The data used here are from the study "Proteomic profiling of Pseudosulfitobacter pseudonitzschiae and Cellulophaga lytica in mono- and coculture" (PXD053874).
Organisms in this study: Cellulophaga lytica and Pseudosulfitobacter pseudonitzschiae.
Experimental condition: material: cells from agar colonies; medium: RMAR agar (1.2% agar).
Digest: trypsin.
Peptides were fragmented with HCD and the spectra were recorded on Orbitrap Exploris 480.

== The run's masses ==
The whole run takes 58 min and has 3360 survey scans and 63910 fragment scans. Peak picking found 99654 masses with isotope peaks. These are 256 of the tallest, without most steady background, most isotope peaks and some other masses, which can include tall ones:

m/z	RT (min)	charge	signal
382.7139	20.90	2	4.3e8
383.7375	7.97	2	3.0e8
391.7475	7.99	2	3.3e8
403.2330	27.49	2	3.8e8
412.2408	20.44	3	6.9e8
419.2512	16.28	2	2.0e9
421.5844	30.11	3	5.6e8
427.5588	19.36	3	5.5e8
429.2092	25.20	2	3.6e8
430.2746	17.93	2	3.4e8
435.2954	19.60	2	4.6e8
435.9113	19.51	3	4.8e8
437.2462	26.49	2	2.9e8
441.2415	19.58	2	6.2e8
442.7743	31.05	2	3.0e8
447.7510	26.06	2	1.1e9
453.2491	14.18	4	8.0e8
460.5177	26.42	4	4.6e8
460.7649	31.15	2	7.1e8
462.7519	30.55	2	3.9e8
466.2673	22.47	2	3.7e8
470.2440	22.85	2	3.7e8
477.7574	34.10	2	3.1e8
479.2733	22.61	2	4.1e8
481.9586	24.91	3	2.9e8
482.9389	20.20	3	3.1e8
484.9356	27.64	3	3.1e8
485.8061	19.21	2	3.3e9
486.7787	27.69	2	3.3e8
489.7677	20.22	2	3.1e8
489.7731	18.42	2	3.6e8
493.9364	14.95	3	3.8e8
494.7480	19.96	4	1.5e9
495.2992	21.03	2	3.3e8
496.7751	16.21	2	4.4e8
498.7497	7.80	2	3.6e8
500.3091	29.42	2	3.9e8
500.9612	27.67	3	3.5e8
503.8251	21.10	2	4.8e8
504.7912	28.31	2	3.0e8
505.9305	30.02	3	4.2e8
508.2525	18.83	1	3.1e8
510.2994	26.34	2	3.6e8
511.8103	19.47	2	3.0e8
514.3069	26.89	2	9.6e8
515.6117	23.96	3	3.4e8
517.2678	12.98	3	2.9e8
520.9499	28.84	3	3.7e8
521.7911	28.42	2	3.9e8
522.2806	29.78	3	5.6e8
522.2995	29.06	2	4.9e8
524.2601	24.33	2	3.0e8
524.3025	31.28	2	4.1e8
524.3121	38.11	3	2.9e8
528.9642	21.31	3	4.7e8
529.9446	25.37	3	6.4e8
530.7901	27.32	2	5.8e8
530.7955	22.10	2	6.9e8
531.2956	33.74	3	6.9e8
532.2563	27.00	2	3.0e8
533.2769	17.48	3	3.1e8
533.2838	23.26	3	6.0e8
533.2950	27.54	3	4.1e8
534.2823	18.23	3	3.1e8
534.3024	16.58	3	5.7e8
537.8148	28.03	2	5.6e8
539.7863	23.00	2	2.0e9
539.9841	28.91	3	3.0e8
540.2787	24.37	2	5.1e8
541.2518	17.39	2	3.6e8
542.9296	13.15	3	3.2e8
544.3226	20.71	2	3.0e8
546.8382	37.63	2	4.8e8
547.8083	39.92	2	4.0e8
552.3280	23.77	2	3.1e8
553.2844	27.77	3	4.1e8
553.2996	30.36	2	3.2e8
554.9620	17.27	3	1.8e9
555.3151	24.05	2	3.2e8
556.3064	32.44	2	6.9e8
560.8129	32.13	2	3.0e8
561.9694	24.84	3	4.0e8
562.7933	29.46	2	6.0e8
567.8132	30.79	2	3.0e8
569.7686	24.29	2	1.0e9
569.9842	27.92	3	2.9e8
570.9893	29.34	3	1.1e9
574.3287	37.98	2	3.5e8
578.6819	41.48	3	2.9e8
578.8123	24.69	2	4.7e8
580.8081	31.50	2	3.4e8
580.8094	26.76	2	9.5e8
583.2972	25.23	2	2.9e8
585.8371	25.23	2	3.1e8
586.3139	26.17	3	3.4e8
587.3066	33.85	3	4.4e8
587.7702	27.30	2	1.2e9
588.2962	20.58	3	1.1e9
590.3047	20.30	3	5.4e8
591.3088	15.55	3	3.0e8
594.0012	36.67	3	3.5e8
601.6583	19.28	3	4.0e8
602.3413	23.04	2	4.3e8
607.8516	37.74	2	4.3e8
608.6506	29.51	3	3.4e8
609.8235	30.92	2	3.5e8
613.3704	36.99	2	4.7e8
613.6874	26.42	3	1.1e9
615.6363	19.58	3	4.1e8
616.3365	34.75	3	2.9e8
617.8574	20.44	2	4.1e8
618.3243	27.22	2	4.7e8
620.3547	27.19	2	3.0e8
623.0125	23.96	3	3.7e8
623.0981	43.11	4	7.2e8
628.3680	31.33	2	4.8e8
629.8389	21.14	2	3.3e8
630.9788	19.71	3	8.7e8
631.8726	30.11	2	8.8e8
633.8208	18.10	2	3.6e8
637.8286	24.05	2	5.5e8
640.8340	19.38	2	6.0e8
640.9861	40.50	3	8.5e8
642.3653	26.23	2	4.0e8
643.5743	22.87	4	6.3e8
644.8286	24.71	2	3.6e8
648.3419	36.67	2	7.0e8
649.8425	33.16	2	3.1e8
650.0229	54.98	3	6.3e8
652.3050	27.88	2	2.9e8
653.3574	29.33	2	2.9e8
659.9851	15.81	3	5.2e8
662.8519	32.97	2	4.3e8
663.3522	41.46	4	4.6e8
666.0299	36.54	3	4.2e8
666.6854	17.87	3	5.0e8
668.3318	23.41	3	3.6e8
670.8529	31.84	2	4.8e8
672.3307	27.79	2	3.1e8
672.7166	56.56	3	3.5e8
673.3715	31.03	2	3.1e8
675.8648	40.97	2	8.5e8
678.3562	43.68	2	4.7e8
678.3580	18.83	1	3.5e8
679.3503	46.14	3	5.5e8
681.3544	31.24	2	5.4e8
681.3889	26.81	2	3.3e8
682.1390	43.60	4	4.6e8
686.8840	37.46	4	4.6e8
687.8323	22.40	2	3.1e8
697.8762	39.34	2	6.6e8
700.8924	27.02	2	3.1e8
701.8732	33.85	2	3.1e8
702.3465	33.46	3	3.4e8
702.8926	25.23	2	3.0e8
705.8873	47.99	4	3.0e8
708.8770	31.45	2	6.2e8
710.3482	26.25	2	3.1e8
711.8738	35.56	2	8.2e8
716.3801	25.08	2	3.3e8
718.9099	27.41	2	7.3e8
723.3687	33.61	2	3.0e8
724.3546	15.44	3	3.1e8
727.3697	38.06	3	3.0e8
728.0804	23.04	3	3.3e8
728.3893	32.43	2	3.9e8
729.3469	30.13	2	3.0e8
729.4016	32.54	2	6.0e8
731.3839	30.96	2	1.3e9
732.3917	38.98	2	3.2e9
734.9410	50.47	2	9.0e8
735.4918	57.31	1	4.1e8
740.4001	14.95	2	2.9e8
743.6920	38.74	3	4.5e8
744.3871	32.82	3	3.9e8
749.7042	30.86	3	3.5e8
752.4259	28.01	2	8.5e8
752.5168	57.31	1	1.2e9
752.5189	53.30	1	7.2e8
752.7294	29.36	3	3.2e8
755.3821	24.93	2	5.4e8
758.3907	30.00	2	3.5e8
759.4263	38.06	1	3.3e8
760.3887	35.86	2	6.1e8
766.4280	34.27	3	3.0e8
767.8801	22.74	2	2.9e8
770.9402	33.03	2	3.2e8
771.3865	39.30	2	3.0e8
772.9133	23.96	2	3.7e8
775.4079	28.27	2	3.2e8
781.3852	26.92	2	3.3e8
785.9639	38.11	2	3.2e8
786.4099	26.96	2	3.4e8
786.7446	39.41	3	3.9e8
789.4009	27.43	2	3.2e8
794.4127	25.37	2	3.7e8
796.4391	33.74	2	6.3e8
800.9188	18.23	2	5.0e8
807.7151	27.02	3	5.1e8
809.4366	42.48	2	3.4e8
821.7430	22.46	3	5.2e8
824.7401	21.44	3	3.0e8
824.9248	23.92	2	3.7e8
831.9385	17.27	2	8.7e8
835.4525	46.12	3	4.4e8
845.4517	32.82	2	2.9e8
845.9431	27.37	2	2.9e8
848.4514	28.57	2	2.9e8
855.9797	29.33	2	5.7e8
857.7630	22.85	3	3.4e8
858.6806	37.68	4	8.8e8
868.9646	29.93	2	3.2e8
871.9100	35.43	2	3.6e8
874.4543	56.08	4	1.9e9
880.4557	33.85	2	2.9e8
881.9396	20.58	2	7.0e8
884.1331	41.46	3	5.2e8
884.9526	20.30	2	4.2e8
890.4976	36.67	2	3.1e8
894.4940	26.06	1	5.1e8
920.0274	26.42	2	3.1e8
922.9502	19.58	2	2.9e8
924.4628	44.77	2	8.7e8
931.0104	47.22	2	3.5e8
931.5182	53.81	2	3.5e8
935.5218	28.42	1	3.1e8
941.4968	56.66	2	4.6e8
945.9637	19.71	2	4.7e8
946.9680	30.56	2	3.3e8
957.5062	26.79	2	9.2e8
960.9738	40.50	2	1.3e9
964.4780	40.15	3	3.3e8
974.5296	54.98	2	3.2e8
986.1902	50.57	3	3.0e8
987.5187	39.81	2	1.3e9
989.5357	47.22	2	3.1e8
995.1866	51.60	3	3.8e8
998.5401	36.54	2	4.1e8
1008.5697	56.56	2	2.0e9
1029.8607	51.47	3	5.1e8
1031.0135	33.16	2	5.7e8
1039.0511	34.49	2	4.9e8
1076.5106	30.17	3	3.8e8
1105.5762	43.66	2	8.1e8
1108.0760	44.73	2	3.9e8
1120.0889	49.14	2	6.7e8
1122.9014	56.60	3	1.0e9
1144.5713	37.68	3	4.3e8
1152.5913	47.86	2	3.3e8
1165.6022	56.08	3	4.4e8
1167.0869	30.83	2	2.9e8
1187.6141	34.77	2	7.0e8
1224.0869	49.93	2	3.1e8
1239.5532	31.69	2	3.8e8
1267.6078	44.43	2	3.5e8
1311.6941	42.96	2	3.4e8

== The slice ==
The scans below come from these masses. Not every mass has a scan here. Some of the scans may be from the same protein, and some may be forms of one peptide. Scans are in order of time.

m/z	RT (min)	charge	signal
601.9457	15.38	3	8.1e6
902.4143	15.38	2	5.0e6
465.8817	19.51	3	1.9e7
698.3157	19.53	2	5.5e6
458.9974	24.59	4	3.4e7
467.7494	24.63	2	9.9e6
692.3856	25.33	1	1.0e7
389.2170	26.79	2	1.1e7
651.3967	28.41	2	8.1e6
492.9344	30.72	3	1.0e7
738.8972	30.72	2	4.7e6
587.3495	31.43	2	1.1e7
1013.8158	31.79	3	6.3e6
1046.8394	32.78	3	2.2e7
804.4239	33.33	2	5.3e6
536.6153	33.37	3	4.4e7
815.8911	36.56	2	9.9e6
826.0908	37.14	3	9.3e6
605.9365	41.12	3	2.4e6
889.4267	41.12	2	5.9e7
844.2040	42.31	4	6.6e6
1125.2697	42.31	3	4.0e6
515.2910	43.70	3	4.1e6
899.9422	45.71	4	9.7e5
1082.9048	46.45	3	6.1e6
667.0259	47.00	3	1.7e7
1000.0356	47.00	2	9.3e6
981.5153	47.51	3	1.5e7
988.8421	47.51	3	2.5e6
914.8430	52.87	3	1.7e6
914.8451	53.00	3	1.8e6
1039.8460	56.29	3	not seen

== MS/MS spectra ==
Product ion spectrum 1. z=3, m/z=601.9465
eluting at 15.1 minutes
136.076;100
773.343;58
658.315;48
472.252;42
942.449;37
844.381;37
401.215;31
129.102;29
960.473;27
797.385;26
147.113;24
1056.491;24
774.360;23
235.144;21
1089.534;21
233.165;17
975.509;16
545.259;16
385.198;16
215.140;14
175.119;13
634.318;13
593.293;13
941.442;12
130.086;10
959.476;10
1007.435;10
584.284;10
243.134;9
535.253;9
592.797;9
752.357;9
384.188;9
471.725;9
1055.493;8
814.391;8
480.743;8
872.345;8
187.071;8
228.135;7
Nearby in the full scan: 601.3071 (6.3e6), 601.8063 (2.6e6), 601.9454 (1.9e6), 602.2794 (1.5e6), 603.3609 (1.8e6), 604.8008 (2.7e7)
Peak identities:
y_1: 175.119
y_3: 401.215
y_4: 472.252
y_6: 658.315
y_7: 773.343
y_8: 844.381
y_9: 1007.435
b_5: 634.318
b_6: 797.385
y_3-NH3: 384.188
b_7-H2O^2: 471.725
a_2: 235.144
int AD: 187.071
int KNEY: 535.253
immonium Y: 136.076
Candidate: YVKNEYYADGEAPER - 99%
Source protein: Isoleucine--tRNA ligase (ileS, F0REU4)

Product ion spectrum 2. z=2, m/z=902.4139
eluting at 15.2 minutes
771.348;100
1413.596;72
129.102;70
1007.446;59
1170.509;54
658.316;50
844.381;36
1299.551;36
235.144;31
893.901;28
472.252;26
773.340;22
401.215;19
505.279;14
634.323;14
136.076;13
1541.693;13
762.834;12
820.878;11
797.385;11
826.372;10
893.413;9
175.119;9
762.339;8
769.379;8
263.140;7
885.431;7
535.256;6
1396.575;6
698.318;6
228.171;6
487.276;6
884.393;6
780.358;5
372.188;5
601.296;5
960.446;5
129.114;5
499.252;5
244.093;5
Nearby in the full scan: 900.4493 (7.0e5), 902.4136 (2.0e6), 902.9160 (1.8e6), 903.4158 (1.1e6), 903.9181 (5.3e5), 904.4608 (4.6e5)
The same neutral mass as scan 1, in a different charge state and at about the same time. The peaks in common include scan 1's b_6, y_1, y_3, y_4, y_6, y_7, y_8 and y_9.
Peak identities:
y_1: 175.119
y_3: 401.215
y_4: 472.252
y_5: 601.296
y_6: 658.316
y_7: 773.340
y_8: 844.381
y_9: 1007.446
y_10: 1170.509
y_11: 1299.551
y_12: 1413.596
y_13: 1541.693
y_13^2: 771.348
y_14^2: 820.878
b_2: 263.140
b_4: 505.279
b_5: 634.323
b_6: 797.385
b_7: 960.446
y_8-H2O: 826.372
y_12-NH3: 1396.575
y_13-H2O^2: 762.339
y_13-NH3^2: 762.834
b_6-NH3: 780.358
a_2: 235.144
prec-H2O^2: 893.413
prec-NH3^2: 893.901
int VK: 228.171
int NE: 244.093
int KNE: 372.188
int KNEY: 535.256
immonium R: 129.114
immonium Y: 136.076
Candidate: YVKNEYYADGEAPER - 99%
Source protein: Isoleucine--tRNA ligase (ileS, F0REU4)

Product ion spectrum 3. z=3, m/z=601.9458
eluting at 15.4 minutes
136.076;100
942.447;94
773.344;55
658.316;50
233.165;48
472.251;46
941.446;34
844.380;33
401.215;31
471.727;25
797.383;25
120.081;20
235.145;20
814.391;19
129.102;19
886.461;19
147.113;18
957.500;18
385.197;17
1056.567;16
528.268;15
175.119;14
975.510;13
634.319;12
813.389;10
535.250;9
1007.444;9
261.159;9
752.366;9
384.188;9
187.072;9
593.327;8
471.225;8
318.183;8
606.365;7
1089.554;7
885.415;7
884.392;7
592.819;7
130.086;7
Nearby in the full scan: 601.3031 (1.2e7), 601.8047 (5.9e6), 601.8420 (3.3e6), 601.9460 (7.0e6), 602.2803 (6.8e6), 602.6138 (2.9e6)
The same precursor as scan 1 and at about the same time. The peaks in common include scan 1's b_6, y_1, y_3, y_4, y_6, y_7, y_8 and y_9.
Peak identities:
y_1: 175.119
y_3: 401.215
y_4: 472.251
y_6: 658.316
y_7: 773.344
y_8: 844.380
y_9: 1007.444
b_5: 634.319
b_6: 797.383
y_3-NH3: 384.188
b_7-H2O^2: 471.727
a_2: 235.145
int AD: 187.072
int KNEY: 535.250
immonium Y: 136.076
Candidate: YVKNEYYADGEAPER - 99%
Source protein: Isoleucine--tRNA ligase (ileS, F0REU4)

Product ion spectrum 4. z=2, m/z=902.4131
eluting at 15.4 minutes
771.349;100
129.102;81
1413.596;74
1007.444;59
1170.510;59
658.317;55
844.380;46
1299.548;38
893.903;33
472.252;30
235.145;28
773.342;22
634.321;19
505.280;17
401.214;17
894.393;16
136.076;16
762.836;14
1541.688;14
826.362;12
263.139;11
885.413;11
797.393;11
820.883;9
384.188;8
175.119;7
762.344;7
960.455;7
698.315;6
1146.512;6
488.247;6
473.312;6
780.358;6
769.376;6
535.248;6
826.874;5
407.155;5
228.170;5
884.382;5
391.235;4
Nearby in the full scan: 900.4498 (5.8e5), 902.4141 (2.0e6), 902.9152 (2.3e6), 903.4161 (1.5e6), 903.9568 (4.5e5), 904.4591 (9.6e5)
The same precursor as scan 2 and at about the same time. Recurring here: scan 2's y_8, y_9, y_10, y_11, y_12, y_13, y_13^2 and y_14^2.
Peak identities:
y_1: 175.119
y_3: 401.214
y_4: 472.252
y_6: 658.317
y_7: 773.342
y_8: 844.380
y_9: 1007.444
y_10: 1170.510
y_11: 1299.548
y_12: 1413.596
y_13: 1541.688
y_13^2: 771.349
y_14^2: 820.883
b_2: 263.139
b_3: 391.235
b_4: 505.280
b_5: 634.321
b_7: 960.455
b_9: 1146.512
y_3-NH3: 384.188
y_13-H2O^2: 762.344
y_13-NH3^2: 762.836
b_4-NH3: 488.247
b_6-NH3: 780.358
a_2: 235.145
prec-NH3^2: 893.903
int VK: 228.170
int NEY: 407.155
int KNEY: 535.248
immonium Y: 136.076
Candidate: YVKNEYYADGEAPER - 99%
Source protein: Isoleucine--tRNA ligase (ileS, F0REU4)

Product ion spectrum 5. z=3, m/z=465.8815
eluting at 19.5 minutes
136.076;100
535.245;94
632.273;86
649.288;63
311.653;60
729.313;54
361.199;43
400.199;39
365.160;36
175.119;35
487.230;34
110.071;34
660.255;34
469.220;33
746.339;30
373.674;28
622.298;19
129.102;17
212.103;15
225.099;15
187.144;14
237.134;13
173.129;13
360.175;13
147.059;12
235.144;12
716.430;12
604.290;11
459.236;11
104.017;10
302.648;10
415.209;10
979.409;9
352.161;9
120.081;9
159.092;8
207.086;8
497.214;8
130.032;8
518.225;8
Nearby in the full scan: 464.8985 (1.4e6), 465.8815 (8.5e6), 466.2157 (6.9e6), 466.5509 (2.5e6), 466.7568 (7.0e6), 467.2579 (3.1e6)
Peak identities:
y_1: 175.119
y_2: 361.199
y_3: 535.245
y_4: 649.288
y_5: 746.339
y_5^2: 373.674
b_3: 400.199
b_4: 487.230
b_8^2: 518.225
y_5-NH3: 729.313
y_5-NH3^2: 365.160
y_7-NH3: 979.409
b_4-H2O: 469.220
a_2: 235.144
a_4: 459.236
int HS-H2O: 207.086
int PN: 212.103
int HS: 225.099
int VH: 237.134
immonium H: 110.071
immonium Y: 136.076
immonium W: 159.092
Candidate: YVHSYPNC[+71.0371]WR - 90%
Source protein: Isoleucine--tRNA ligase (ileS, F0REU4)

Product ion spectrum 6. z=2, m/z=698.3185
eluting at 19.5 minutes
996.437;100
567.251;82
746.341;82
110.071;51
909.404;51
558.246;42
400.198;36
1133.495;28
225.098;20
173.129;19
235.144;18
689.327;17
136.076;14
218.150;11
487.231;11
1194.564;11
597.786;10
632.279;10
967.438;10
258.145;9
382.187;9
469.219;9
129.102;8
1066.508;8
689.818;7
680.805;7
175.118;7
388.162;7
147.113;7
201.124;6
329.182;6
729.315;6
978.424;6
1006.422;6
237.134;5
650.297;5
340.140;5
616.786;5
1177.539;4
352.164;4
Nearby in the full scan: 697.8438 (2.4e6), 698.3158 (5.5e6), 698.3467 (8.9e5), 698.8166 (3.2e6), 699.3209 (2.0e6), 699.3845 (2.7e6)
Same neutral mass as scan 5, at another charge and at about the same time. Recurring here: that scan's b_3, b_4, y_1 and y_5.
Peak identities:
y_1: 175.118
y_5: 746.341
y_6: 909.404
y_7: 996.437
y_8: 1133.495
y_8^2: 567.251
y_9^2: 616.786
b_3: 400.198
b_4: 487.231
b_5: 650.297
y_5-NH3: 729.315
y_7-H2O: 978.424
y_8-H2O^2: 558.246
b_3-H2O: 382.187
b_4-H2O: 469.219
b_5-H2O: 632.279
a_2: 235.144
int HS: 225.098
int VH: 237.134
int HSY: 388.162
immonium H: 110.071
immonium Y: 136.076
Candidate: YVHSYPNC[+71.0371]WR - 90%
Source protein: Isoleucine--tRNA ligase (ileS, F0REU4)

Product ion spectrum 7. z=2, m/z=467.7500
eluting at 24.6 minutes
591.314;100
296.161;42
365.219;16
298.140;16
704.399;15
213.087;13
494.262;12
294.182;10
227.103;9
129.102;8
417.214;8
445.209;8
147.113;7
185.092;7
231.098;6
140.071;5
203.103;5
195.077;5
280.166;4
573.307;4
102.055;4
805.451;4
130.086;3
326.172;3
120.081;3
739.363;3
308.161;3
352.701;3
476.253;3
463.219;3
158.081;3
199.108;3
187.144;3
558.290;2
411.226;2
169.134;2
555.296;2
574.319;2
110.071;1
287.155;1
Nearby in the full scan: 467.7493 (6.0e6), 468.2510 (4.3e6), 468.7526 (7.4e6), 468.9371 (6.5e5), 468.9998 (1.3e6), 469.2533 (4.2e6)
Peak identities:
y_1: 147.113
y_2: 294.182
y_3: 365.219
y_4: 494.262
y_5: 591.314
y_5^2: 296.161
y_6: 704.399
y_6^2: 352.701
y_7: 805.451
b_2: 231.098
y_1-H2O: 129.102
y_1-NH3: 130.086
y_4-H2O: 476.253
y_5-H2O: 573.307
y_5-H2O^2: 287.155
b_2-H2O: 213.087
b_3-H2O: 326.172
a_1: 102.055
a_2: 203.103
int PE-CO: 199.108
int PE: 227.103
int PEA: 298.140
int LPEA: 411.226
int PEAF: 445.209
immonium F: 120.081
Candidate: ETLPEAFK - 99%
Source protein: Isoleucine--tRNA ligase (ileS, F0REU4)

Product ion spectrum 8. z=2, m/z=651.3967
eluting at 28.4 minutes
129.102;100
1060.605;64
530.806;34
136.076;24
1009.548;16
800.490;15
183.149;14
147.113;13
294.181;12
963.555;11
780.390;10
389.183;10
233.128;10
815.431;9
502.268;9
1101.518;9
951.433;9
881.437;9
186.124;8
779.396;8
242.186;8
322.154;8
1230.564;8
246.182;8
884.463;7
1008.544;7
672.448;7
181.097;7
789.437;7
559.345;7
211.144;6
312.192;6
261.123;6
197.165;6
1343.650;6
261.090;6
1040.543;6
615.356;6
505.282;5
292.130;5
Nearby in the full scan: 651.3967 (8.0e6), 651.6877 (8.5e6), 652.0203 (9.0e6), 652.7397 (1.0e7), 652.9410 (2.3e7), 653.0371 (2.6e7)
Peak identities:
y_1: 147.113
y_2: 246.182
y_5: 559.345
y_7: 800.490
y_8: 963.555
y_9: 1060.605
y_9^2: 530.806
b_2: 242.186
y_1-H2O: 129.102
int PYQ: 389.183
int IPYQ: 502.268
int PYQII: 615.356
immonium Y: 136.076
Candidate: KIPYQIIAEVK - 99%
Source protein: Isoleucine--tRNA ligase (ileS, F0REU4)
Another precursor seems to contribute: GKPITILEGYTGADKDFK, 3+, precursor 651.69. Ions: b_2 186.124, y_2 294.181, y_7 780.390, y_8 881.437, y_10 1101.518, y_11 1230.564, y_12 1343.650

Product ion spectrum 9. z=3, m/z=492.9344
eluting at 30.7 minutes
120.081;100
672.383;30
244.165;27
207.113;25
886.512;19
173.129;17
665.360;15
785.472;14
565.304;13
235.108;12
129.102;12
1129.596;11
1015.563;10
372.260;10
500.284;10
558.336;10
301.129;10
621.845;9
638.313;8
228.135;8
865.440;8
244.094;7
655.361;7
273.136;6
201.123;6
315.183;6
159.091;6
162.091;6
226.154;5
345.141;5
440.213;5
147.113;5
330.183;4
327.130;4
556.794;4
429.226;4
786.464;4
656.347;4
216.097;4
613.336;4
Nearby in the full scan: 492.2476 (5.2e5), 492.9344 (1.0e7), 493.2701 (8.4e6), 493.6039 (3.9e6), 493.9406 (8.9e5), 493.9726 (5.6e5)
Peak identities:
y_1: 147.113
y_2: 244.165
y_3: 372.260
y_4: 558.336
y_5: 672.383
y_6: 785.472
y_7: 886.512
y_8: 1015.563
y_9: 1129.596
y_9^2: 565.304
y_10^2: 621.845
y_11^2: 665.360
b_2: 235.108
y_1-H2O: 129.102
y_2-H2O: 226.154
y_5-NH3: 655.361
y_9-NH3^2: 556.794
y_10-NH3^2: 613.336
b_3-H2O: 330.183
a_2: 207.113
int SL-CO: 173.129
int SL: 201.123
int NE-CO: 216.097
int LN: 228.135
int NE: 244.094
int NW-CO: 273.136
int NW: 301.129
int WK: 315.183
int NET-H2O: 327.130
int NET: 345.141
int NWK: 429.226
immonium F: 120.081
immonium W: 159.091
Candidate: FSLNETINWKPK - 99%
Source protein: Isoleucine--tRNA ligase (ileS, F0REU4)

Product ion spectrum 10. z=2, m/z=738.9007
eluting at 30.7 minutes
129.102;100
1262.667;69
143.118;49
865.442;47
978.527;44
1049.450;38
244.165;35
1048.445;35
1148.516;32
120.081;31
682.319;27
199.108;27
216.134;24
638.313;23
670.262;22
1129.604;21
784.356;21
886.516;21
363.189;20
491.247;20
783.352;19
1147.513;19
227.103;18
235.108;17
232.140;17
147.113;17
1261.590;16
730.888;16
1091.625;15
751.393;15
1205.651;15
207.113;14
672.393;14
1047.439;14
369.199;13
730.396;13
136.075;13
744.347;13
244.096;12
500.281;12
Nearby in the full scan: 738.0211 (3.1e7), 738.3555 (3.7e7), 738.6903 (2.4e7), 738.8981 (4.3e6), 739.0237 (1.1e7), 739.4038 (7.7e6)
Same neutral mass as scan 9, at another charge and at about the same time. Recurring here: scan 9's b_2, y_1, y_2, y_7 and y_9.
Peak identities:
y_1: 147.113
y_2: 244.165
y_7: 886.516
y_9: 1129.604
b_2: 235.108
y_1-H2O: 129.102
a_2: 207.113
immonium F: 120.081
Candidate: FSLNETINWKPK - 90%
Source protein: Isoleucine--tRNA ligase (ileS, F0REU4)

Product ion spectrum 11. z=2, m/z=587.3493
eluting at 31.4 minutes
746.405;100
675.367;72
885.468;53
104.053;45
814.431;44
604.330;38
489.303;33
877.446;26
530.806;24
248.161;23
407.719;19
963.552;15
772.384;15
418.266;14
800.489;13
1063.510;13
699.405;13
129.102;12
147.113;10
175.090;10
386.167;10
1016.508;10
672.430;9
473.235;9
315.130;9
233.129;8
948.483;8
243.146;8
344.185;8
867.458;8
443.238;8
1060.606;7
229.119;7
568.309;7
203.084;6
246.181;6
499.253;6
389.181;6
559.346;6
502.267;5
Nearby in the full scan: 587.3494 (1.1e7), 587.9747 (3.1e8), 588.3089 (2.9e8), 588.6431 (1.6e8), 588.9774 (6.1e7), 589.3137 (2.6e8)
Compared with scan 8, the neutral mass is about 128.09 Da lighter. Shared peaks include that scan's y_1, y_2, y_5, y_7, y_8, y_9 and y_9^2.
Peak identities:
y_1: 147.113
y_2: 246.181
y_5: 559.346
y_6: 672.430
y_7: 800.489
y_8: 963.552
y_9: 1060.606
y_9^2: 530.806
b_4: 502.267
y_1-H2O: 129.102
Candidate: IPYQIIAEVK - 90%
Source protein: Isoleucine--tRNA ligase (ileS, F0REU4)

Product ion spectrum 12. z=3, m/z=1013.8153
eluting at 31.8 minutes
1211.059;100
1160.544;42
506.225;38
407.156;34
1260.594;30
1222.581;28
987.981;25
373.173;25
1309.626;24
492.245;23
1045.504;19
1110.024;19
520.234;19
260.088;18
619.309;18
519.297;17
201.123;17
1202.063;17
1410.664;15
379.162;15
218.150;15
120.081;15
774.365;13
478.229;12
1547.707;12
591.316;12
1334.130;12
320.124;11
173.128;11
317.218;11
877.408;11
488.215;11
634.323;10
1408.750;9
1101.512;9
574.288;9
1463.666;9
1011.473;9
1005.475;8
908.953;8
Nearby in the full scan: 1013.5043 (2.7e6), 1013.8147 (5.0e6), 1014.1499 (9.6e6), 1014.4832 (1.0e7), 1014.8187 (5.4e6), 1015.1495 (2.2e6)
Peak identities:
y_2: 218.150
y_3: 317.218
y_5: 519.297
y_6: 634.323
y_9: 877.408
y_12: 1222.581
y_13: 1309.626
y_14: 1410.664
y_15: 1547.707
y_15^2: 774.365
y_18^2: 908.953
y_20^2: 987.981
y_21^2: 1045.504
y_22^2: 1110.024
y_23^2: 1160.544
y_24^2: 1211.059
y_25^2: 1260.594
y_26^2: 1334.130
y_29^2: 1463.666
b_2: 201.123
b_4: 373.173
b_5: 520.234
b_6: 619.309
y_24-H2O^2: 1202.063
b_22-H2O^2: 1101.512
a_2: 173.128
a_5: 492.245
a_6: 591.316
int SGD: 260.088
int GDF: 320.124
int SGDF: 407.156
immonium F: 120.081
Candidate: ISGDFVTTEDGTGIVHTSPTFGADDAMVAK - 99%
Source protein: Isoleucine--tRNA ligase (ileS, F0REU4)

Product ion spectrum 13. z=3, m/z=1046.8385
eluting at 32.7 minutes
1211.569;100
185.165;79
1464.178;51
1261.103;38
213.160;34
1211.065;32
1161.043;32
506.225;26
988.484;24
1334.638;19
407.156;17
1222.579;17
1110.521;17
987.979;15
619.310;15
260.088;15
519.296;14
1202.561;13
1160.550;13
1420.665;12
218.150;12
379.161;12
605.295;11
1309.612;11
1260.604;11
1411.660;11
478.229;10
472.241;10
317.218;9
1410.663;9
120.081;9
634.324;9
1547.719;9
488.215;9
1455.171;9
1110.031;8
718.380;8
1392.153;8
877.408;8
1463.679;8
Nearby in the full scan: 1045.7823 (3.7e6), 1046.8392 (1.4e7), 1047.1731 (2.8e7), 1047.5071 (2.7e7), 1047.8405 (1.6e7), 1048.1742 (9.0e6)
Relative to scan 12, the neutral mass is about 99.07 Da heavier. The peaks in common include that scan's y_13, y_14, y_15, y_20^2, y_23^2, y_24^2, y_25^2 and y_29^2. Moved by the same mass: scan 12's b_4 to 472.241 (b_5 here), b_5 to 619.310 (b_6 here), b_6 to 718.380 (b_7 here).
Peak identities:
y_2: 218.150
y_3: 317.218
y_5: 519.296
y_6: 634.324
y_9: 877.408
y_12: 1222.579
y_13: 1309.612
y_14: 1410.663
y_15: 1547.719
y_20^2: 987.979
y_23^2: 1160.550
y_24^2: 1211.065
y_25^2: 1260.604
y_29^2: 1463.679
b_2: 213.160
b_5: 472.241
b_6: 619.310
b_7: 718.380
b_28^2: 1411.660
y_24-NH3^2: 1202.561
y_29-NH3^2: 1455.171
a_2: 185.165
int SGD: 260.088
int SGDF: 407.156
immonium F: 120.081
y_20^2 isotope: 988.484
y_23^2 isotope: 1161.043
Candidate: VISGDFVTTEDGTGIVHTSPTFGADDAMVAK - 99%
Source protein: Isoleucine--tRNA ligase (ileS, F0REU4)

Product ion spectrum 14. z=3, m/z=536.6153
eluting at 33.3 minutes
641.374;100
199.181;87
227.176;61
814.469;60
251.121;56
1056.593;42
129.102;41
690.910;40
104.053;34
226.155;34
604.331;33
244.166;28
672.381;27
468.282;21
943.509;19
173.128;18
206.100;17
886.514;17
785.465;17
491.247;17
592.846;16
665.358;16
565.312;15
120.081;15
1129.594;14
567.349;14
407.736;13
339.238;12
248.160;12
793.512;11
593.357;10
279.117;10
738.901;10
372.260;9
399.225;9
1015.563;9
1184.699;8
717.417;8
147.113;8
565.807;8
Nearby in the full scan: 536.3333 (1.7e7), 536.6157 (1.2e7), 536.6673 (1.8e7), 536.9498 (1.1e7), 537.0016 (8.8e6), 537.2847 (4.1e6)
Relative to scan 10, this peptide measures about 131.04 Da heavier. Recurring here: that scan's y_1, y_2, y_7 and y_9.
Peak identities:
y_1: 147.113
y_2: 244.166
y_3: 372.260
y_5: 672.381
y_6: 785.465
y_7: 886.514
y_8: 1015.563
y_9: 1129.594
y_9^2: 565.312
y_11^2: 665.358
y_12^2: 738.901
b_2: 279.117
y_1-H2O: 129.102
y_2-H2O: 226.155
a_2: 251.121
immonium M: 104.053
immonium F: 120.081
Candidate: MFSLNETINWKPK - 99%
Source protein: Isoleucine--tRNA ligase (ileS, F0REU4)

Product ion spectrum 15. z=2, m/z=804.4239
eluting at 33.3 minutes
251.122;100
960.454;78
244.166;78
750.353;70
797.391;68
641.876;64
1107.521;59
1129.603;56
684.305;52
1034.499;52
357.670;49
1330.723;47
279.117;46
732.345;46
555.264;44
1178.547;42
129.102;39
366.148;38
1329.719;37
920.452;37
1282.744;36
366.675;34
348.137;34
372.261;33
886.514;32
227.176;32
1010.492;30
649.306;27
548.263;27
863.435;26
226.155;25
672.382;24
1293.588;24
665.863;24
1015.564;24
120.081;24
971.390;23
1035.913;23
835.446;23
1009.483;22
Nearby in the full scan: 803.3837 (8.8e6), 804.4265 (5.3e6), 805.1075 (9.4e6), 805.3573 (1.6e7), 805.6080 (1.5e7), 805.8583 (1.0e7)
The same neutral mass as scan 14, in a different charge state and at about the same time. Recurring here: scan 14's b_2, y_2, y_3, y_5, y_7, y_8 and y_9.
Peak identities:
y_2: 244.166
y_3: 372.261
y_5: 672.382
y_7: 886.514
y_8: 1015.564
y_9: 1129.603
y_11: 1329.719
b_2: 279.117
b_3: 366.148
y_1-H2O: 129.102
y_2-H2O: 226.155
b_3-H2O: 348.137
a_2: 251.122
immonium F: 120.081
y_11 isotope: 1330.723
Candidate: MFSLNETINWKPK - 90%
Source protein: Isoleucine--tRNA ligase (ileS, F0REU4)

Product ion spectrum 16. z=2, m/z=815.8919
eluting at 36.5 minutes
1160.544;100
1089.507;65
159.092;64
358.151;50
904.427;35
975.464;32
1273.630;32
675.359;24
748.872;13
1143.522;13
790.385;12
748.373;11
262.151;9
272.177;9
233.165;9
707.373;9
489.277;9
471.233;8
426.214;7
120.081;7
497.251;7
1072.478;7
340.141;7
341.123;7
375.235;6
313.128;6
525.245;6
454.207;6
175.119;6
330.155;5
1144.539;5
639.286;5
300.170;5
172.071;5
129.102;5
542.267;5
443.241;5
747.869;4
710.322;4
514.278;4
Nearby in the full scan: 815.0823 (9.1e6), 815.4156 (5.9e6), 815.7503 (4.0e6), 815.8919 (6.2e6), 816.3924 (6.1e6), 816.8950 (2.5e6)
Peak identities:
y_1: 175.119
y_2: 262.151
y_3: 375.235
y_4: 489.277
y_5: 675.359
y_6: 790.385
y_7: 904.427
y_8: 975.464
y_9: 1089.507
y_10: 1160.544
y_11: 1273.630
b_2: 172.071
b_3: 358.151
b_4: 471.233
b_5: 542.267
y_9-NH3: 1072.478
y_10-NH3: 1143.522
b_3-H2O: 340.141
b_3-NH3: 341.123
b_4-NH3: 454.207
b_5-NH3: 525.245
b_6-NH3: 639.286
b_7-NH3: 710.322
a_3: 330.155
a_4: 443.241
a_5: 514.278
int WL-CO: 272.177
int WL: 300.170
immonium W: 159.092
Candidate: GNWLANANDWNLSR - 99%
Source protein: Isoleucine--tRNA ligase (ileS, F0REU4)

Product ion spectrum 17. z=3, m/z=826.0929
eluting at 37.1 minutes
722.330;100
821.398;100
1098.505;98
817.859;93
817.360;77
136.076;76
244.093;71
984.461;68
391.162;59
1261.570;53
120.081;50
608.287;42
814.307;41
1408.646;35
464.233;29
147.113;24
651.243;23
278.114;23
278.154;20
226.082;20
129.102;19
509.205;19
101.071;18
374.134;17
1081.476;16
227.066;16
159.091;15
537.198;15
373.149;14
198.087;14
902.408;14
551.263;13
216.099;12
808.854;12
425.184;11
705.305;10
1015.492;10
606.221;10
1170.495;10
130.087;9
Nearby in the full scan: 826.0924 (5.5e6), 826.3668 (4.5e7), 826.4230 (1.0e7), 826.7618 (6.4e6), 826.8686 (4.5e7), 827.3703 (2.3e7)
Peak identities:
y_1: 147.113
b_8: 902.408
b_9: 1015.492
y_1-H2O: 129.102
y_1-NH3: 130.087
immonium Q: 101.071
Candidate: TEDGKEEIIIGSVQELKEEMAK - 60%
Source protein: Isoleucine--tRNA ligase (ileS, F0REU4), if the peptide is right
Another precursor seems to contribute: QDFYNYVNGSWMK, 2+, precursor 826.37. Ions: b_2 244.093, y_2 278.154, b_3 391.162, y_3 464.233, y_4 551.263, y_5 608.287, y_6 722.330, y_7 821.398, y_8 984.461, y_9 1098.505, y_10 1261.570

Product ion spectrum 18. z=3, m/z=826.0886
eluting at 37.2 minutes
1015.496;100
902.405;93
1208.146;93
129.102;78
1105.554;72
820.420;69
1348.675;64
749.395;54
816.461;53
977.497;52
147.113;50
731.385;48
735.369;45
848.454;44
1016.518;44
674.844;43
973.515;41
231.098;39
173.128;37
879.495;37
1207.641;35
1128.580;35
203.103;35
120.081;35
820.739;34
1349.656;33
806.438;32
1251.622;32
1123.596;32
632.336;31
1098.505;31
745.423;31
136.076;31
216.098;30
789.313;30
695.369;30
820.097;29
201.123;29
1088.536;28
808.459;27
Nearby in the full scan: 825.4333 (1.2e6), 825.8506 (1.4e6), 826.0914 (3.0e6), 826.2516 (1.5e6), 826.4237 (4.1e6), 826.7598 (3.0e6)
Peak identities:
y_1: 147.113
y_6: 735.369
y_7: 848.454
y_8: 977.497
y_9: 1105.554
y_12: 1348.675
y_12^2: 674.844
y_13^2: 731.385
y_17^2: 973.515
y_20^2: 1123.596
y_20^3: 749.395
b_2: 231.098
b_8: 902.405
b_9: 1015.496
b_10: 1128.580
y_1-H2O: 129.102
y_2-NH3: 201.123
y_9-NH3: 1088.536
a_2: 203.103
prec-NH3^3: 820.420
Candidate: TEDGKEEIIIGSVQELKEEMAK - 99%
Source protein: Isoleucine--tRNA ligase (ileS, F0REU4)

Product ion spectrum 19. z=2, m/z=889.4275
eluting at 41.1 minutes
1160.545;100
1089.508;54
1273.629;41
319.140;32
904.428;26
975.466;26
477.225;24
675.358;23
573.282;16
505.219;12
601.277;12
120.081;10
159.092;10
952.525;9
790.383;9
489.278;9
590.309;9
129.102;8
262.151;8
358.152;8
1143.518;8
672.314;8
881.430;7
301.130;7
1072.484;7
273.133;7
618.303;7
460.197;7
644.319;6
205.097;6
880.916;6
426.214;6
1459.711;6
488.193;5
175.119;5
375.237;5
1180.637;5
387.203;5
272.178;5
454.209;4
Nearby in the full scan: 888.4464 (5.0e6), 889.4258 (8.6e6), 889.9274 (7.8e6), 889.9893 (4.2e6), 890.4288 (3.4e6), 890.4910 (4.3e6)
Against scan 16, this peptide measures about 147.07 Da heavier. Shared peaks include scan 16's y_4, y_5, y_6, y_7, y_8, y_9, y_10 and y_11. Shifted by that mass: scan 16's b_2 to 319.140 (b_3 here), b_3 to 505.219 (b_4 here), b_4 to 618.303 (b_5 here).
Peak identities:
y_1: 175.119
y_2: 262.151
y_3: 375.237
y_4: 489.278
y_5: 675.358
y_6: 790.383
y_7: 904.428
y_8: 975.466
y_9: 1089.508
y_10: 1160.545
y_11: 1273.629
y_12: 1459.711
b_2: 205.097
b_3: 319.140
b_4: 505.219
b_5: 618.303
y_9-NH3: 1072.484
y_10-NH3: 1143.518
b_3-H2O: 301.130
b_4-NH3: 488.193
b_5-NH3: 601.277
b_6-NH3: 672.314
a_4: 477.225
a_5: 590.309
prec-NH3^2: 880.916
int GNW: 358.152
immonium F: 120.081
immonium W: 159.092
Candidate: FGNWLANANDWNLSR - 99%
Source protein: Isoleucine--tRNA ligase (ileS, F0REU4)

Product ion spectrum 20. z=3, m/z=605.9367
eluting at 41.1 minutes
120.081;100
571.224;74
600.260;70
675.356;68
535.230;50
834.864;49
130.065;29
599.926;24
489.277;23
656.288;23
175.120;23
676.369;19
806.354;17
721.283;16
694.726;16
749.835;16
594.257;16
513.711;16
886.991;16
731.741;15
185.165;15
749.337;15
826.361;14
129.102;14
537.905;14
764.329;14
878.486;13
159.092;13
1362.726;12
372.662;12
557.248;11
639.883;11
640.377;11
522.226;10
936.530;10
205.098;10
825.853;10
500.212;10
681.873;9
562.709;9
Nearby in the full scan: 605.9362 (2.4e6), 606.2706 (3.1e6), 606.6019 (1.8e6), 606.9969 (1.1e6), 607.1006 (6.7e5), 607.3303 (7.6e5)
Relative to scan 19, the neutral mass is about 37.95 Da heavier. The peaks in common include that scan's b_2, y_1, y_4 and y_5.
Peak identities:
y_1: 175.120
y_4: 489.277
y_5: 675.356
y_11^2: 656.288
y_12^2: 749.337
y_13^2: 806.354
y_13^3: 537.905
y_14^2: 834.864
b_2: 205.098
y_14-H2O^2: 825.853
y_14-NH3^2: 826.361
prec-H2O^3: 599.926
prec-NH3^3: 600.260
immonium F: 120.081
immonium W: 159.092
y_12^2 isotope: 749.835
Candidate: FGNWLANANDWNLSR + a calcium ion in place of two protons (+37.947 Da) (site open) - 90%
Source protein: Isoleucine--tRNA ligase (ileS, F0REU4)

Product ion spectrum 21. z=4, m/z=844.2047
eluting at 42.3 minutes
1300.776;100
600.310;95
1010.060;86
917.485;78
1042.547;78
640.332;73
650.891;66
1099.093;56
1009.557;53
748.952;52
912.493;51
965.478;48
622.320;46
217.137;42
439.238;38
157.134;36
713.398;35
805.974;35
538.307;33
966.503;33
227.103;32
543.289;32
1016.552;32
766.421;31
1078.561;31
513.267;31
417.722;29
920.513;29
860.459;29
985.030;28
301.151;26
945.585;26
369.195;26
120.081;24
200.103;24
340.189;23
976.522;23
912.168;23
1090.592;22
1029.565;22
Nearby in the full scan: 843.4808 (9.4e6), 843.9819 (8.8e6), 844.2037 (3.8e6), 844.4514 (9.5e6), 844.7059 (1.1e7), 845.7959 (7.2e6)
Peak identities:
y_11: 1300.776
y_11^2: 650.891
y_13^2: 748.952
y_14^2: 805.974
y_16^2: 920.513
y_17^2: 985.030
y_18^2: 1042.547
y_19^2: 1099.093
y_24^3: 912.168
b_2: 200.103
b_3: 301.151
b_6: 640.332
b_9: 965.478
b_10: 1078.561
y_17-NH3^2: 976.522
b_6-H2O: 622.320
int PE: 227.103
int PEI: 340.189
int IPPM: 439.238
int PPMLV: 538.307
immonium F: 120.081
Candidate: QATPEIPPMLVLDENDNPVPLVDLQGKFRK - 90%
Source protein: Isoleucine--tRNA ligase (ileS, F0REU4)

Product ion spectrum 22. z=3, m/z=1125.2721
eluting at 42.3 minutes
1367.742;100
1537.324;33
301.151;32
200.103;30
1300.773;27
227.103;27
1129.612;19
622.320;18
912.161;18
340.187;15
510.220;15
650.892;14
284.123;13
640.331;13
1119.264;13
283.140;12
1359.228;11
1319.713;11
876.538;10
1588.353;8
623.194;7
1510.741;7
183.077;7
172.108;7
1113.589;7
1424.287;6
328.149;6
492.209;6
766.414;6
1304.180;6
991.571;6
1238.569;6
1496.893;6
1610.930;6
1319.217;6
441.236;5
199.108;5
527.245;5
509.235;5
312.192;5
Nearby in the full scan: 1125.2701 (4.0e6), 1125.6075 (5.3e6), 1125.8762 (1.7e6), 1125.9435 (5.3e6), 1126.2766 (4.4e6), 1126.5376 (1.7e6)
Same neutral mass as scan 21, in a different charge state and at about the same time. The peaks in common include scan 21's b_2, b_3, b_6, y_11 and y_11^2.
Peak identities:
y_7: 876.538
y_8: 991.571
y_11: 1300.773
y_11^2: 650.892
y_13: 1496.893
y_14: 1610.930
y_23^2: 1319.217
y_24^2: 1367.742
y_25^2: 1424.287
y_27^2: 1537.324
b_2: 200.103
b_3: 301.151
b_5: 527.245
b_6: 640.331
y_24-NH3^2: 1359.228
b_2-NH3: 183.077
b_3-H2O: 283.140
b_3-NH3: 284.123
b_5-H2O: 509.235
b_5-NH3: 510.220
b_6-H2O: 622.320
a_2: 172.108
prec-H2O^3: 1119.264
int TP: 199.108
int PE: 227.103
int TPE: 328.149
int PEI: 340.187
int TPEI: 441.236
y_23^2 isotope: 1319.713
Candidate: QATPEIPPMLVLDENDNPVPLVDLQGKFRK - 90%
Source protein: Isoleucine--tRNA ligase (ileS, F0REU4)

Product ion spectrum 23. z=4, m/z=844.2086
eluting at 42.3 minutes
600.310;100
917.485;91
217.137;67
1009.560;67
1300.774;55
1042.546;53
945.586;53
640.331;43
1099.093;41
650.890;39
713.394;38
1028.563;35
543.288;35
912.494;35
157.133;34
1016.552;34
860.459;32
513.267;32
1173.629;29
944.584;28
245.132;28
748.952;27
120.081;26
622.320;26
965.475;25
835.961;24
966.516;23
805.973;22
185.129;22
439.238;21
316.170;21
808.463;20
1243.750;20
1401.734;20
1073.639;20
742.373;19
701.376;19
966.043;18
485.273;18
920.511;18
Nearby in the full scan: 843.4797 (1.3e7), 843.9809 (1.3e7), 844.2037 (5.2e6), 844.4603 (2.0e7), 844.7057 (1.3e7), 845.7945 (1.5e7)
The same neutral mass as scan 22, at another charge and at about the same time. Shared peaks include scan 22's b_6, y_11 and y_11^2.
Peak identities:
y_11: 1300.774
y_11^2: 650.890
y_13^2: 748.952
y_14^2: 805.973
y_16^2: 920.511
y_18^2: 1042.546
y_19^2: 1099.093
b_6: 640.331
b_9: 965.475
b_6-H2O: 622.320
int IPPM: 439.238
immonium F: 120.081
Candidate: QATPEIPPMLVLDENDNPVPLVDLQGKFRK - 90%
Source protein: Isoleucine--tRNA ligase (ileS, F0REU4)

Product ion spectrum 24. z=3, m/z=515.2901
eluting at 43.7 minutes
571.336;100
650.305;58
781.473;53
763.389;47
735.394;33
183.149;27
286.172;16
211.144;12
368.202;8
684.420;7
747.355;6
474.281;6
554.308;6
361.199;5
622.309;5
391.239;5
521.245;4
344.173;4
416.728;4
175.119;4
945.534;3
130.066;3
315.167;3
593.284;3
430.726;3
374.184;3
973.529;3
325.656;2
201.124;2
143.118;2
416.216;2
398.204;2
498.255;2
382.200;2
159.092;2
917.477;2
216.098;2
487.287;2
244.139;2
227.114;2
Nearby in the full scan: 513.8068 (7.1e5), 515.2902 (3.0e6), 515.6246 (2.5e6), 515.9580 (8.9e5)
Peak identities:
y_1: 175.119
y_2: 361.199
y_3: 474.281
y_4: 571.336
y_4^2: 286.172
y_5: 684.420
y_6: 781.473
y_6^2: 391.239
b_2: 244.139
b_4: 593.284
b_5: 650.305
b_5^2: 325.656
b_6: 763.389
b_6^2: 382.200
b_7^2: 430.726
b_8: 973.529
y_2-NH3: 344.173
y_4-NH3: 554.308
b_2-NH3: 227.114
a_5: 622.309
a_6: 735.394
a_8: 945.534
int IP-CO: 183.149
int IP: 211.144
immonium W: 159.092
Candidate: SRYWGIPLPIWR - 99%
Source protein: Isoleucine--tRNA ligase (ileS, F0REU4)

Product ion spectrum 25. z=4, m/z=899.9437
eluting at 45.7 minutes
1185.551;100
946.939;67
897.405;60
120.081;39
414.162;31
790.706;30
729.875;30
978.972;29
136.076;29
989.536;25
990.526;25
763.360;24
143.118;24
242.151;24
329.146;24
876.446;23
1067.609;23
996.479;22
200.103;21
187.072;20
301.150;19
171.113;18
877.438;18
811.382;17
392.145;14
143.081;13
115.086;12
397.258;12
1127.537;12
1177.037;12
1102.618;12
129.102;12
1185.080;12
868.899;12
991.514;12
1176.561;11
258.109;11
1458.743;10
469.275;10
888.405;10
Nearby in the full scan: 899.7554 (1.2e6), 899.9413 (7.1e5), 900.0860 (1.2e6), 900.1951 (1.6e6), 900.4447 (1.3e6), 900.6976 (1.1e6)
Peak identities:
y_3: 397.258
y_13^2: 811.382
y_14^2: 868.899
y_15^2: 897.405
y_16^2: 946.939
y_17^2: 996.479
y_19^2: 1127.537
b_2: 171.113
b_3: 242.151
b_6: 469.275
b_11: 1067.609
b_14: 1458.743
b_14^2: 729.875
y_1-H2O: 129.102
y_15-H2O^2: 888.405
a_2: 143.118
int AA-CO: 115.086
int AA: 143.081
int AAG: 200.103
int FED: 392.145
immonium F: 120.081
immonium Y: 136.076
Candidate: AVAAGVLEKDIFEDFVVGDMSEENYDKIDLHK - 90%
Source protein: Isoleucine--tRNA ligase (ileS, F0REU4)

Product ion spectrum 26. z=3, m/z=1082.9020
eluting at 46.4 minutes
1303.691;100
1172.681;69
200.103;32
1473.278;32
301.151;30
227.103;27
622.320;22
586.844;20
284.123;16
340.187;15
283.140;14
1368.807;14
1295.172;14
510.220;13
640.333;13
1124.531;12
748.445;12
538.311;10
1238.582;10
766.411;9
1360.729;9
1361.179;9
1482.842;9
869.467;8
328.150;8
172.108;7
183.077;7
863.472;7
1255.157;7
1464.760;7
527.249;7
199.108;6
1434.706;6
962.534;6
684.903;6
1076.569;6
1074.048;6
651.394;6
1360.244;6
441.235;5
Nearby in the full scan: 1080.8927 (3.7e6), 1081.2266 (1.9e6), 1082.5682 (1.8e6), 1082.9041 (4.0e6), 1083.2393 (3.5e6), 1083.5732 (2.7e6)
Peak identities:
y_6: 748.445
y_7: 863.472
y_8: 962.534
y_9^2: 538.311
y_10: 1172.681
y_10^2: 586.844
y_12: 1368.807
y_12^2: 684.903
y_13: 1482.842
y_22^2: 1255.157
y_23^2: 1303.691
y_24^2: 1360.244
y_26^2: 1473.278
b_2: 200.103
b_3: 301.151
b_5: 527.249
b_6: 640.333
y_23-NH3^2: 1295.172
y_26-NH3^2: 1464.760
b_2-NH3: 183.077
b_3-H2O: 283.140
b_3-NH3: 284.123
b_5-NH3: 510.220
b_6-H2O: 622.320
a_2: 172.108
prec-H2O^3: 1076.569
int TP: 199.108
int PE: 227.103
int TPE: 328.150
int PEI: 340.187
int TPEI: 441.235
int PPMLVL: 651.394
Candidate: QATPEIPPMLVLDENDNPVPLVDLQGKFR selected as M+1 - 90%
Source protein: Isoleucine--tRNA ligase (ileS, F0REU4)

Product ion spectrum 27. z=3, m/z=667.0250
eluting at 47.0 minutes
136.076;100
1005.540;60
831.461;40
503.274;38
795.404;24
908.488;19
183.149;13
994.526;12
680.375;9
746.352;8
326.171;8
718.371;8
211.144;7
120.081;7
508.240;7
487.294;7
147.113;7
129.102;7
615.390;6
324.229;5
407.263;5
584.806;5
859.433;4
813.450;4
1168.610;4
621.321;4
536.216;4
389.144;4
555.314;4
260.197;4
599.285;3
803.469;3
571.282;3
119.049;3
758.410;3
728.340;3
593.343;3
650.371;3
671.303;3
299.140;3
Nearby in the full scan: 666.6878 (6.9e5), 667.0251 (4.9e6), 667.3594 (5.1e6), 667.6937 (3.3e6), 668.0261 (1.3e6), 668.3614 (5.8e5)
Peak identities:
y_1: 147.113
y_2: 260.197
y_3: 407.263
y_4: 593.343
y_5: 680.375
y_6: 795.404
y_7: 908.488
y_8: 1005.540
y_8^2: 503.274
y_9: 1168.610
y_9^2: 584.806
b_5: 555.314
b_7: 831.461
b_8: 994.526
y_1-H2O: 129.102
b_7-H2O: 813.450
a_7: 803.469
int PI-CO: 183.149
int PI: 211.144
int PIL: 324.229
int PLD: 326.171
int DSW: 389.144
int PILY: 487.294
int DSWF: 536.216
int PLDSW: 599.285
int PLDSWF: 746.352
immonium F: 120.081
immonium Y: 136.076
Candidate: TDKPILYYPLDSWFIK - 98%
Source protein: Isoleucine--tRNA ligase (ileS, F0REU4)

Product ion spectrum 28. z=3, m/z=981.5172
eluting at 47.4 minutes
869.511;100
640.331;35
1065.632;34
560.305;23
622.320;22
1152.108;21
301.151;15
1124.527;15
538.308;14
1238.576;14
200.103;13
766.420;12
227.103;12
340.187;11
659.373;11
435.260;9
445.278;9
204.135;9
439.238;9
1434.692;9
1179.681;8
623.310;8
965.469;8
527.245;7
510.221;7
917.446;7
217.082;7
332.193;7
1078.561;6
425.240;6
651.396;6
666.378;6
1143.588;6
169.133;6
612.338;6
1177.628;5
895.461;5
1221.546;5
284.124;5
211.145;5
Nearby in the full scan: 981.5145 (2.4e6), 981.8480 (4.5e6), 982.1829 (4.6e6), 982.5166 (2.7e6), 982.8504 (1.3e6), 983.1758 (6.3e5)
Relative to scan 21, this peptide measures about 431.26 Da lighter. Recurring here: that scan's b_2, b_3, b_6, b_9 and b_10. Moved by the same mass, divided by the ion's charge: that scan's y_11 to 869.511 (y_8 here), y_11^2 to 435.260 (y_8^2 here).
Peak identities:
y_2: 204.135
y_3: 332.193
y_4: 445.278
y_5: 560.305
y_6: 659.373
y_8: 869.511
y_8^2: 435.260
y_10: 1065.632
y_11: 1179.681
y_21^2: 1152.108
b_2: 200.103
b_3: 301.151
b_5: 527.245
b_6: 640.331
b_9: 965.469
b_10: 1078.561
b_11: 1177.628
y_21-NH3^2: 1143.588
b_3-NH3: 284.124
b_5-NH3: 510.221
b_6-H2O: 622.320
b_6-NH3: 623.310
a_6: 612.338
int IP: 211.145
int PE: 227.103
int PEI: 340.187
int PLVD: 425.240
int IPPM: 439.238
int PPMLV: 538.308
int PLVDLQ: 666.378
Candidate: QATPEIPPMLVLDENDNPVPLVDLQGK - 99%
Source protein: Isoleucine--tRNA ligase (ileS, F0REU4)

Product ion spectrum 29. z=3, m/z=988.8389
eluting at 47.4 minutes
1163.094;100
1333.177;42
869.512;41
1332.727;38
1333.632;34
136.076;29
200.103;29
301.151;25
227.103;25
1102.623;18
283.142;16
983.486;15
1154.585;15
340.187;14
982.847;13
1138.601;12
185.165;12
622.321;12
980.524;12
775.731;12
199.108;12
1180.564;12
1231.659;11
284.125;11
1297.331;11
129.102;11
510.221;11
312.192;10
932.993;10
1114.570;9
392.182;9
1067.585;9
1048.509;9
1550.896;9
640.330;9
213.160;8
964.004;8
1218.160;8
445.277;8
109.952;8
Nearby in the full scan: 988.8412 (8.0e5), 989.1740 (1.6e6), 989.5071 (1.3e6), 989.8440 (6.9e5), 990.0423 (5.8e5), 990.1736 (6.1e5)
Peak identities:
y_4: 445.277
y_8: 869.512
y_20^2: 1114.570
y_21^2: 1163.094
b_2: 200.103
b_3: 301.151
b_6: 640.330
y_1-H2O: 129.102
y_21-NH3^2: 1154.585
b_3-H2O: 283.142
b_3-NH3: 284.125
b_5-NH3: 510.221
b_6-H2O: 622.321
int LV-CO: 185.165
int TP: 199.108
int LV: 213.160
int PE: 227.103
int PEI: 340.187
Candidate: QATPEIPPMLVLDENDNPVPLVDLQGK + a sodium ion in place of a proton (+21.982 Da) (site open) - 40%
Source protein: Isoleucine--tRNA ligase (ileS, F0REU4), if the peptide is right

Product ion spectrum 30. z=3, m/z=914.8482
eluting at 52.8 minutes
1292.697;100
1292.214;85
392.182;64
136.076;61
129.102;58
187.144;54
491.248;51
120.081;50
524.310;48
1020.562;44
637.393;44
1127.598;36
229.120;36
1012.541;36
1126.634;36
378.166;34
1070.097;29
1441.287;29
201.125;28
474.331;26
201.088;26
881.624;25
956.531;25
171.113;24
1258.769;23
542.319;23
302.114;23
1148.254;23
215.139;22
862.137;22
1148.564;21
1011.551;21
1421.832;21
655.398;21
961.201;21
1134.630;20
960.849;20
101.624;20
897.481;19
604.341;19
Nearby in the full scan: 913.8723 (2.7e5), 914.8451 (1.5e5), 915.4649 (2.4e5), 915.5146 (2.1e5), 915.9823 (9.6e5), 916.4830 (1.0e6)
Peak identities:
y_8: 881.624
y_11: 1258.769
y_12: 1421.832
y_16^2: 956.531
y_17^2: 1020.562
y_18^2: 1070.097
y_19^2: 1126.634
b_2: 229.120
b_3: 392.182
b_4: 491.248
b_5: 604.341
y_1-H2O: 129.102
y_15-NH3^2: 897.481
y_17-H2O^2: 1011.551
a_2: 201.125
int DYV: 378.166
immonium F: 120.081
immonium Y: 136.076
Candidate: IDYVLVQTFNQYTFEPIKVILAK - 90%
Source protein: Isoleucine--tRNA ligase (ileS, F0REU4)

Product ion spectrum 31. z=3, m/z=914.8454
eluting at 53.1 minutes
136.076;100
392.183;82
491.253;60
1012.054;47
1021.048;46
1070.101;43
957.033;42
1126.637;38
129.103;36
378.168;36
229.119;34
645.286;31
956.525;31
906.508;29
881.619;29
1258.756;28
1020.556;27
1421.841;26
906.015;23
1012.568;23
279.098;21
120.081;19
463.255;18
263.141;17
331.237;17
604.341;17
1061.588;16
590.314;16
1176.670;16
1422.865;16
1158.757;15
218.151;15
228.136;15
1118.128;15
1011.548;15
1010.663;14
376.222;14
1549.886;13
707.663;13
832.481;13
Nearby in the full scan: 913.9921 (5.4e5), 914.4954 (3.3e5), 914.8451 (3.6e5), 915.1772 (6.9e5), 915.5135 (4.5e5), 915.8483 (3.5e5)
The same precursor as scan 30 and at about the same time. Shared peaks include scan 30's b_5, y_8, y_11, y_12, y_16^2, y_17^2, y_18^2 and y_19^2.
Peak identities:
y_2: 218.151
y_3: 331.237
y_8: 881.619
y_9: 1010.663
y_11: 1258.756
y_12: 1421.841
y_13: 1549.886
y_14^2: 832.481
y_15^2: 906.015
y_16^2: 956.525
y_17^2: 1020.556
y_18^2: 1070.101
y_19^2: 1126.637
b_2: 229.119
b_3: 392.183
b_4: 491.253
b_5: 604.341
y_1-H2O: 129.103
y_17-H2O^2: 1011.548
y_17-NH3^2: 1012.054
y_18-NH3^2: 1061.588
y_19-NH3^2: 1118.128
a_4: 463.255
int VQ: 228.136
int YV: 263.141
int DY: 279.098
int YVL: 376.222
int DYV: 378.168
immonium F: 120.081
immonium Y: 136.076
y_16^2 isotope: 957.033
Candidate: IDYVLVQTFNQYTFEPIKVILAK - 99%
Source protein: Isoleucine--tRNA ligase (ileS, F0REU4)

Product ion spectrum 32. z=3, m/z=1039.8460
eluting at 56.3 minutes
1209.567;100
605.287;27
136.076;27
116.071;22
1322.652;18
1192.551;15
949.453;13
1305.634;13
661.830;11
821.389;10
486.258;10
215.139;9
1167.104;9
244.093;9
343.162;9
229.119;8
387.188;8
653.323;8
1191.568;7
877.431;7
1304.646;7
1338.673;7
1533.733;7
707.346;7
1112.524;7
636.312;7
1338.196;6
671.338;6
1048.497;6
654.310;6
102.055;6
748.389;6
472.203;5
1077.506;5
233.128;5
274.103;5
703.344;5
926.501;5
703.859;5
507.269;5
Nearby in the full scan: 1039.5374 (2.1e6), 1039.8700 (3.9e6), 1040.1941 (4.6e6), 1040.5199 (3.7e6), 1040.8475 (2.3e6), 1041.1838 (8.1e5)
Peak identities:
y_4: 507.269
y_5: 636.312
y_6: 707.346
y_7: 821.389
y_8: 949.453
y_9: 1112.524
y_10: 1209.567
y_10^2: 605.287
y_11: 1322.652
y_11^2: 661.830
b_3: 274.103
b_4: 387.188
b_5: 486.258
b_7: 671.338
b_11: 1192.551
b_12: 1305.634
b_14: 1533.733
y_10-H2O: 1191.568
y_11-H2O: 1304.646
b_7-H2O: 653.323
b_7-NH3: 654.310
int DL: 229.119
int EN: 244.093
immonium E: 102.055
immonium Y: 136.076
Candidate: GTDLVNATYEQLIDYVLPYQNAENAFR - 99%
Source protein: Isoleucine--tRNA ligase (ileS, F0REU4)

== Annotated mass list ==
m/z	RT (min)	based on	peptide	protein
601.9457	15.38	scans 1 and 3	YVKNEYYADGEAPER	ileS
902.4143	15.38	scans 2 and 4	YVKNEYYADGEAPER	ileS
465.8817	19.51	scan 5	YVHSYPNC[+71.0371]WR	ileS
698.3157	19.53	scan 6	YVHSYPNC[+71.0371]WR	ileS
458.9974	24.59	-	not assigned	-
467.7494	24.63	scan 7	ETLPEAFK	ileS
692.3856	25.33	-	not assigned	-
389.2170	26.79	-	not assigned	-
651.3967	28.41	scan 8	KIPYQIIAEVK	ileS
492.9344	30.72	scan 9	FSLNETINWKPK	ileS
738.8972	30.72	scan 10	FSLNETINWKPK	ileS
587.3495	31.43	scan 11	IPYQIIAEVK	ileS
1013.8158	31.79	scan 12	ISGDFVTTEDGTGIVHTSPTFGADDAMVAK	ileS
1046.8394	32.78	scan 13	VISGDFVTTEDGTGIVHTSPTFGADDAMVAK	ileS
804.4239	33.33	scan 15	MFSLNETINWKPK	ileS
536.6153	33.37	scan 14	MFSLNETINWKPK	ileS
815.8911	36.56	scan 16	GNWLANANDWNLSR	ileS
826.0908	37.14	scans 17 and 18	TEDGKEEIIIGSVQELKEEMAK	ileS
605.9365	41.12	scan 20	FGNWLANANDWNLSR with a calcium ion in place of two protons (+37.947 Da); the site is not settled	ileS
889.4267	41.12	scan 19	FGNWLANANDWNLSR	ileS
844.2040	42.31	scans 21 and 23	QATPEIPPMLVLDENDNPVPLVDLQGKFRK	ileS
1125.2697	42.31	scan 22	QATPEIPPMLVLDENDNPVPLVDLQGKFRK	ileS
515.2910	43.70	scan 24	SRYWGIPLPIWR	ileS
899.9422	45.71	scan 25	AVAAGVLEKDIFEDFVVGDMSEENYDKIDLHK	ileS
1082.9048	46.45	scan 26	QATPEIPPMLVLDENDNPVPLVDLQGKFR selected as M+1	ileS
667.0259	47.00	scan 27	TDKPILYYPLDSWFIK	ileS
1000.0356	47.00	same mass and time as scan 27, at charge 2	TDKPILYYPLDSWFIK	ileS
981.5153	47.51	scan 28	QATPEIPPMLVLDENDNPVPLVDLQGK	ileS
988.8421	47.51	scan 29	QATPEIPPMLVLDENDNPVPLVDLQGK with a sodium ion in place of a proton (+21.982 Da) (unlocalised) (only a guess)	ileS, if the peptide is right
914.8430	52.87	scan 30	IDYVLVQTFNQYTFEPIKVILAK	ileS
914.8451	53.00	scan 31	IDYVLVQTFNQYTFEPIKVILAK	ileS
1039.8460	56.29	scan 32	GTDLVNATYEQLIDYVLPYQNAENAFR	ileS

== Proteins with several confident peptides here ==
- Scans 1, 2, 3, 4, 5, 6, 7, 8, 9, 10, 11, 12, 13, 14, 15, 16, 18, 19, 20, 21, 22, 23, 24, 25, 26, 27, 28, 30, 31 and 32: 20 peptides of Isoleucine--tRNA ligase (ileS, F0REU4). These scans cover residues 217-224, 254-276, 305-403, 412-426, 448-473, 481-493 and 500-580 of its 1133 residues. Scans 17 and 29 may belong here too.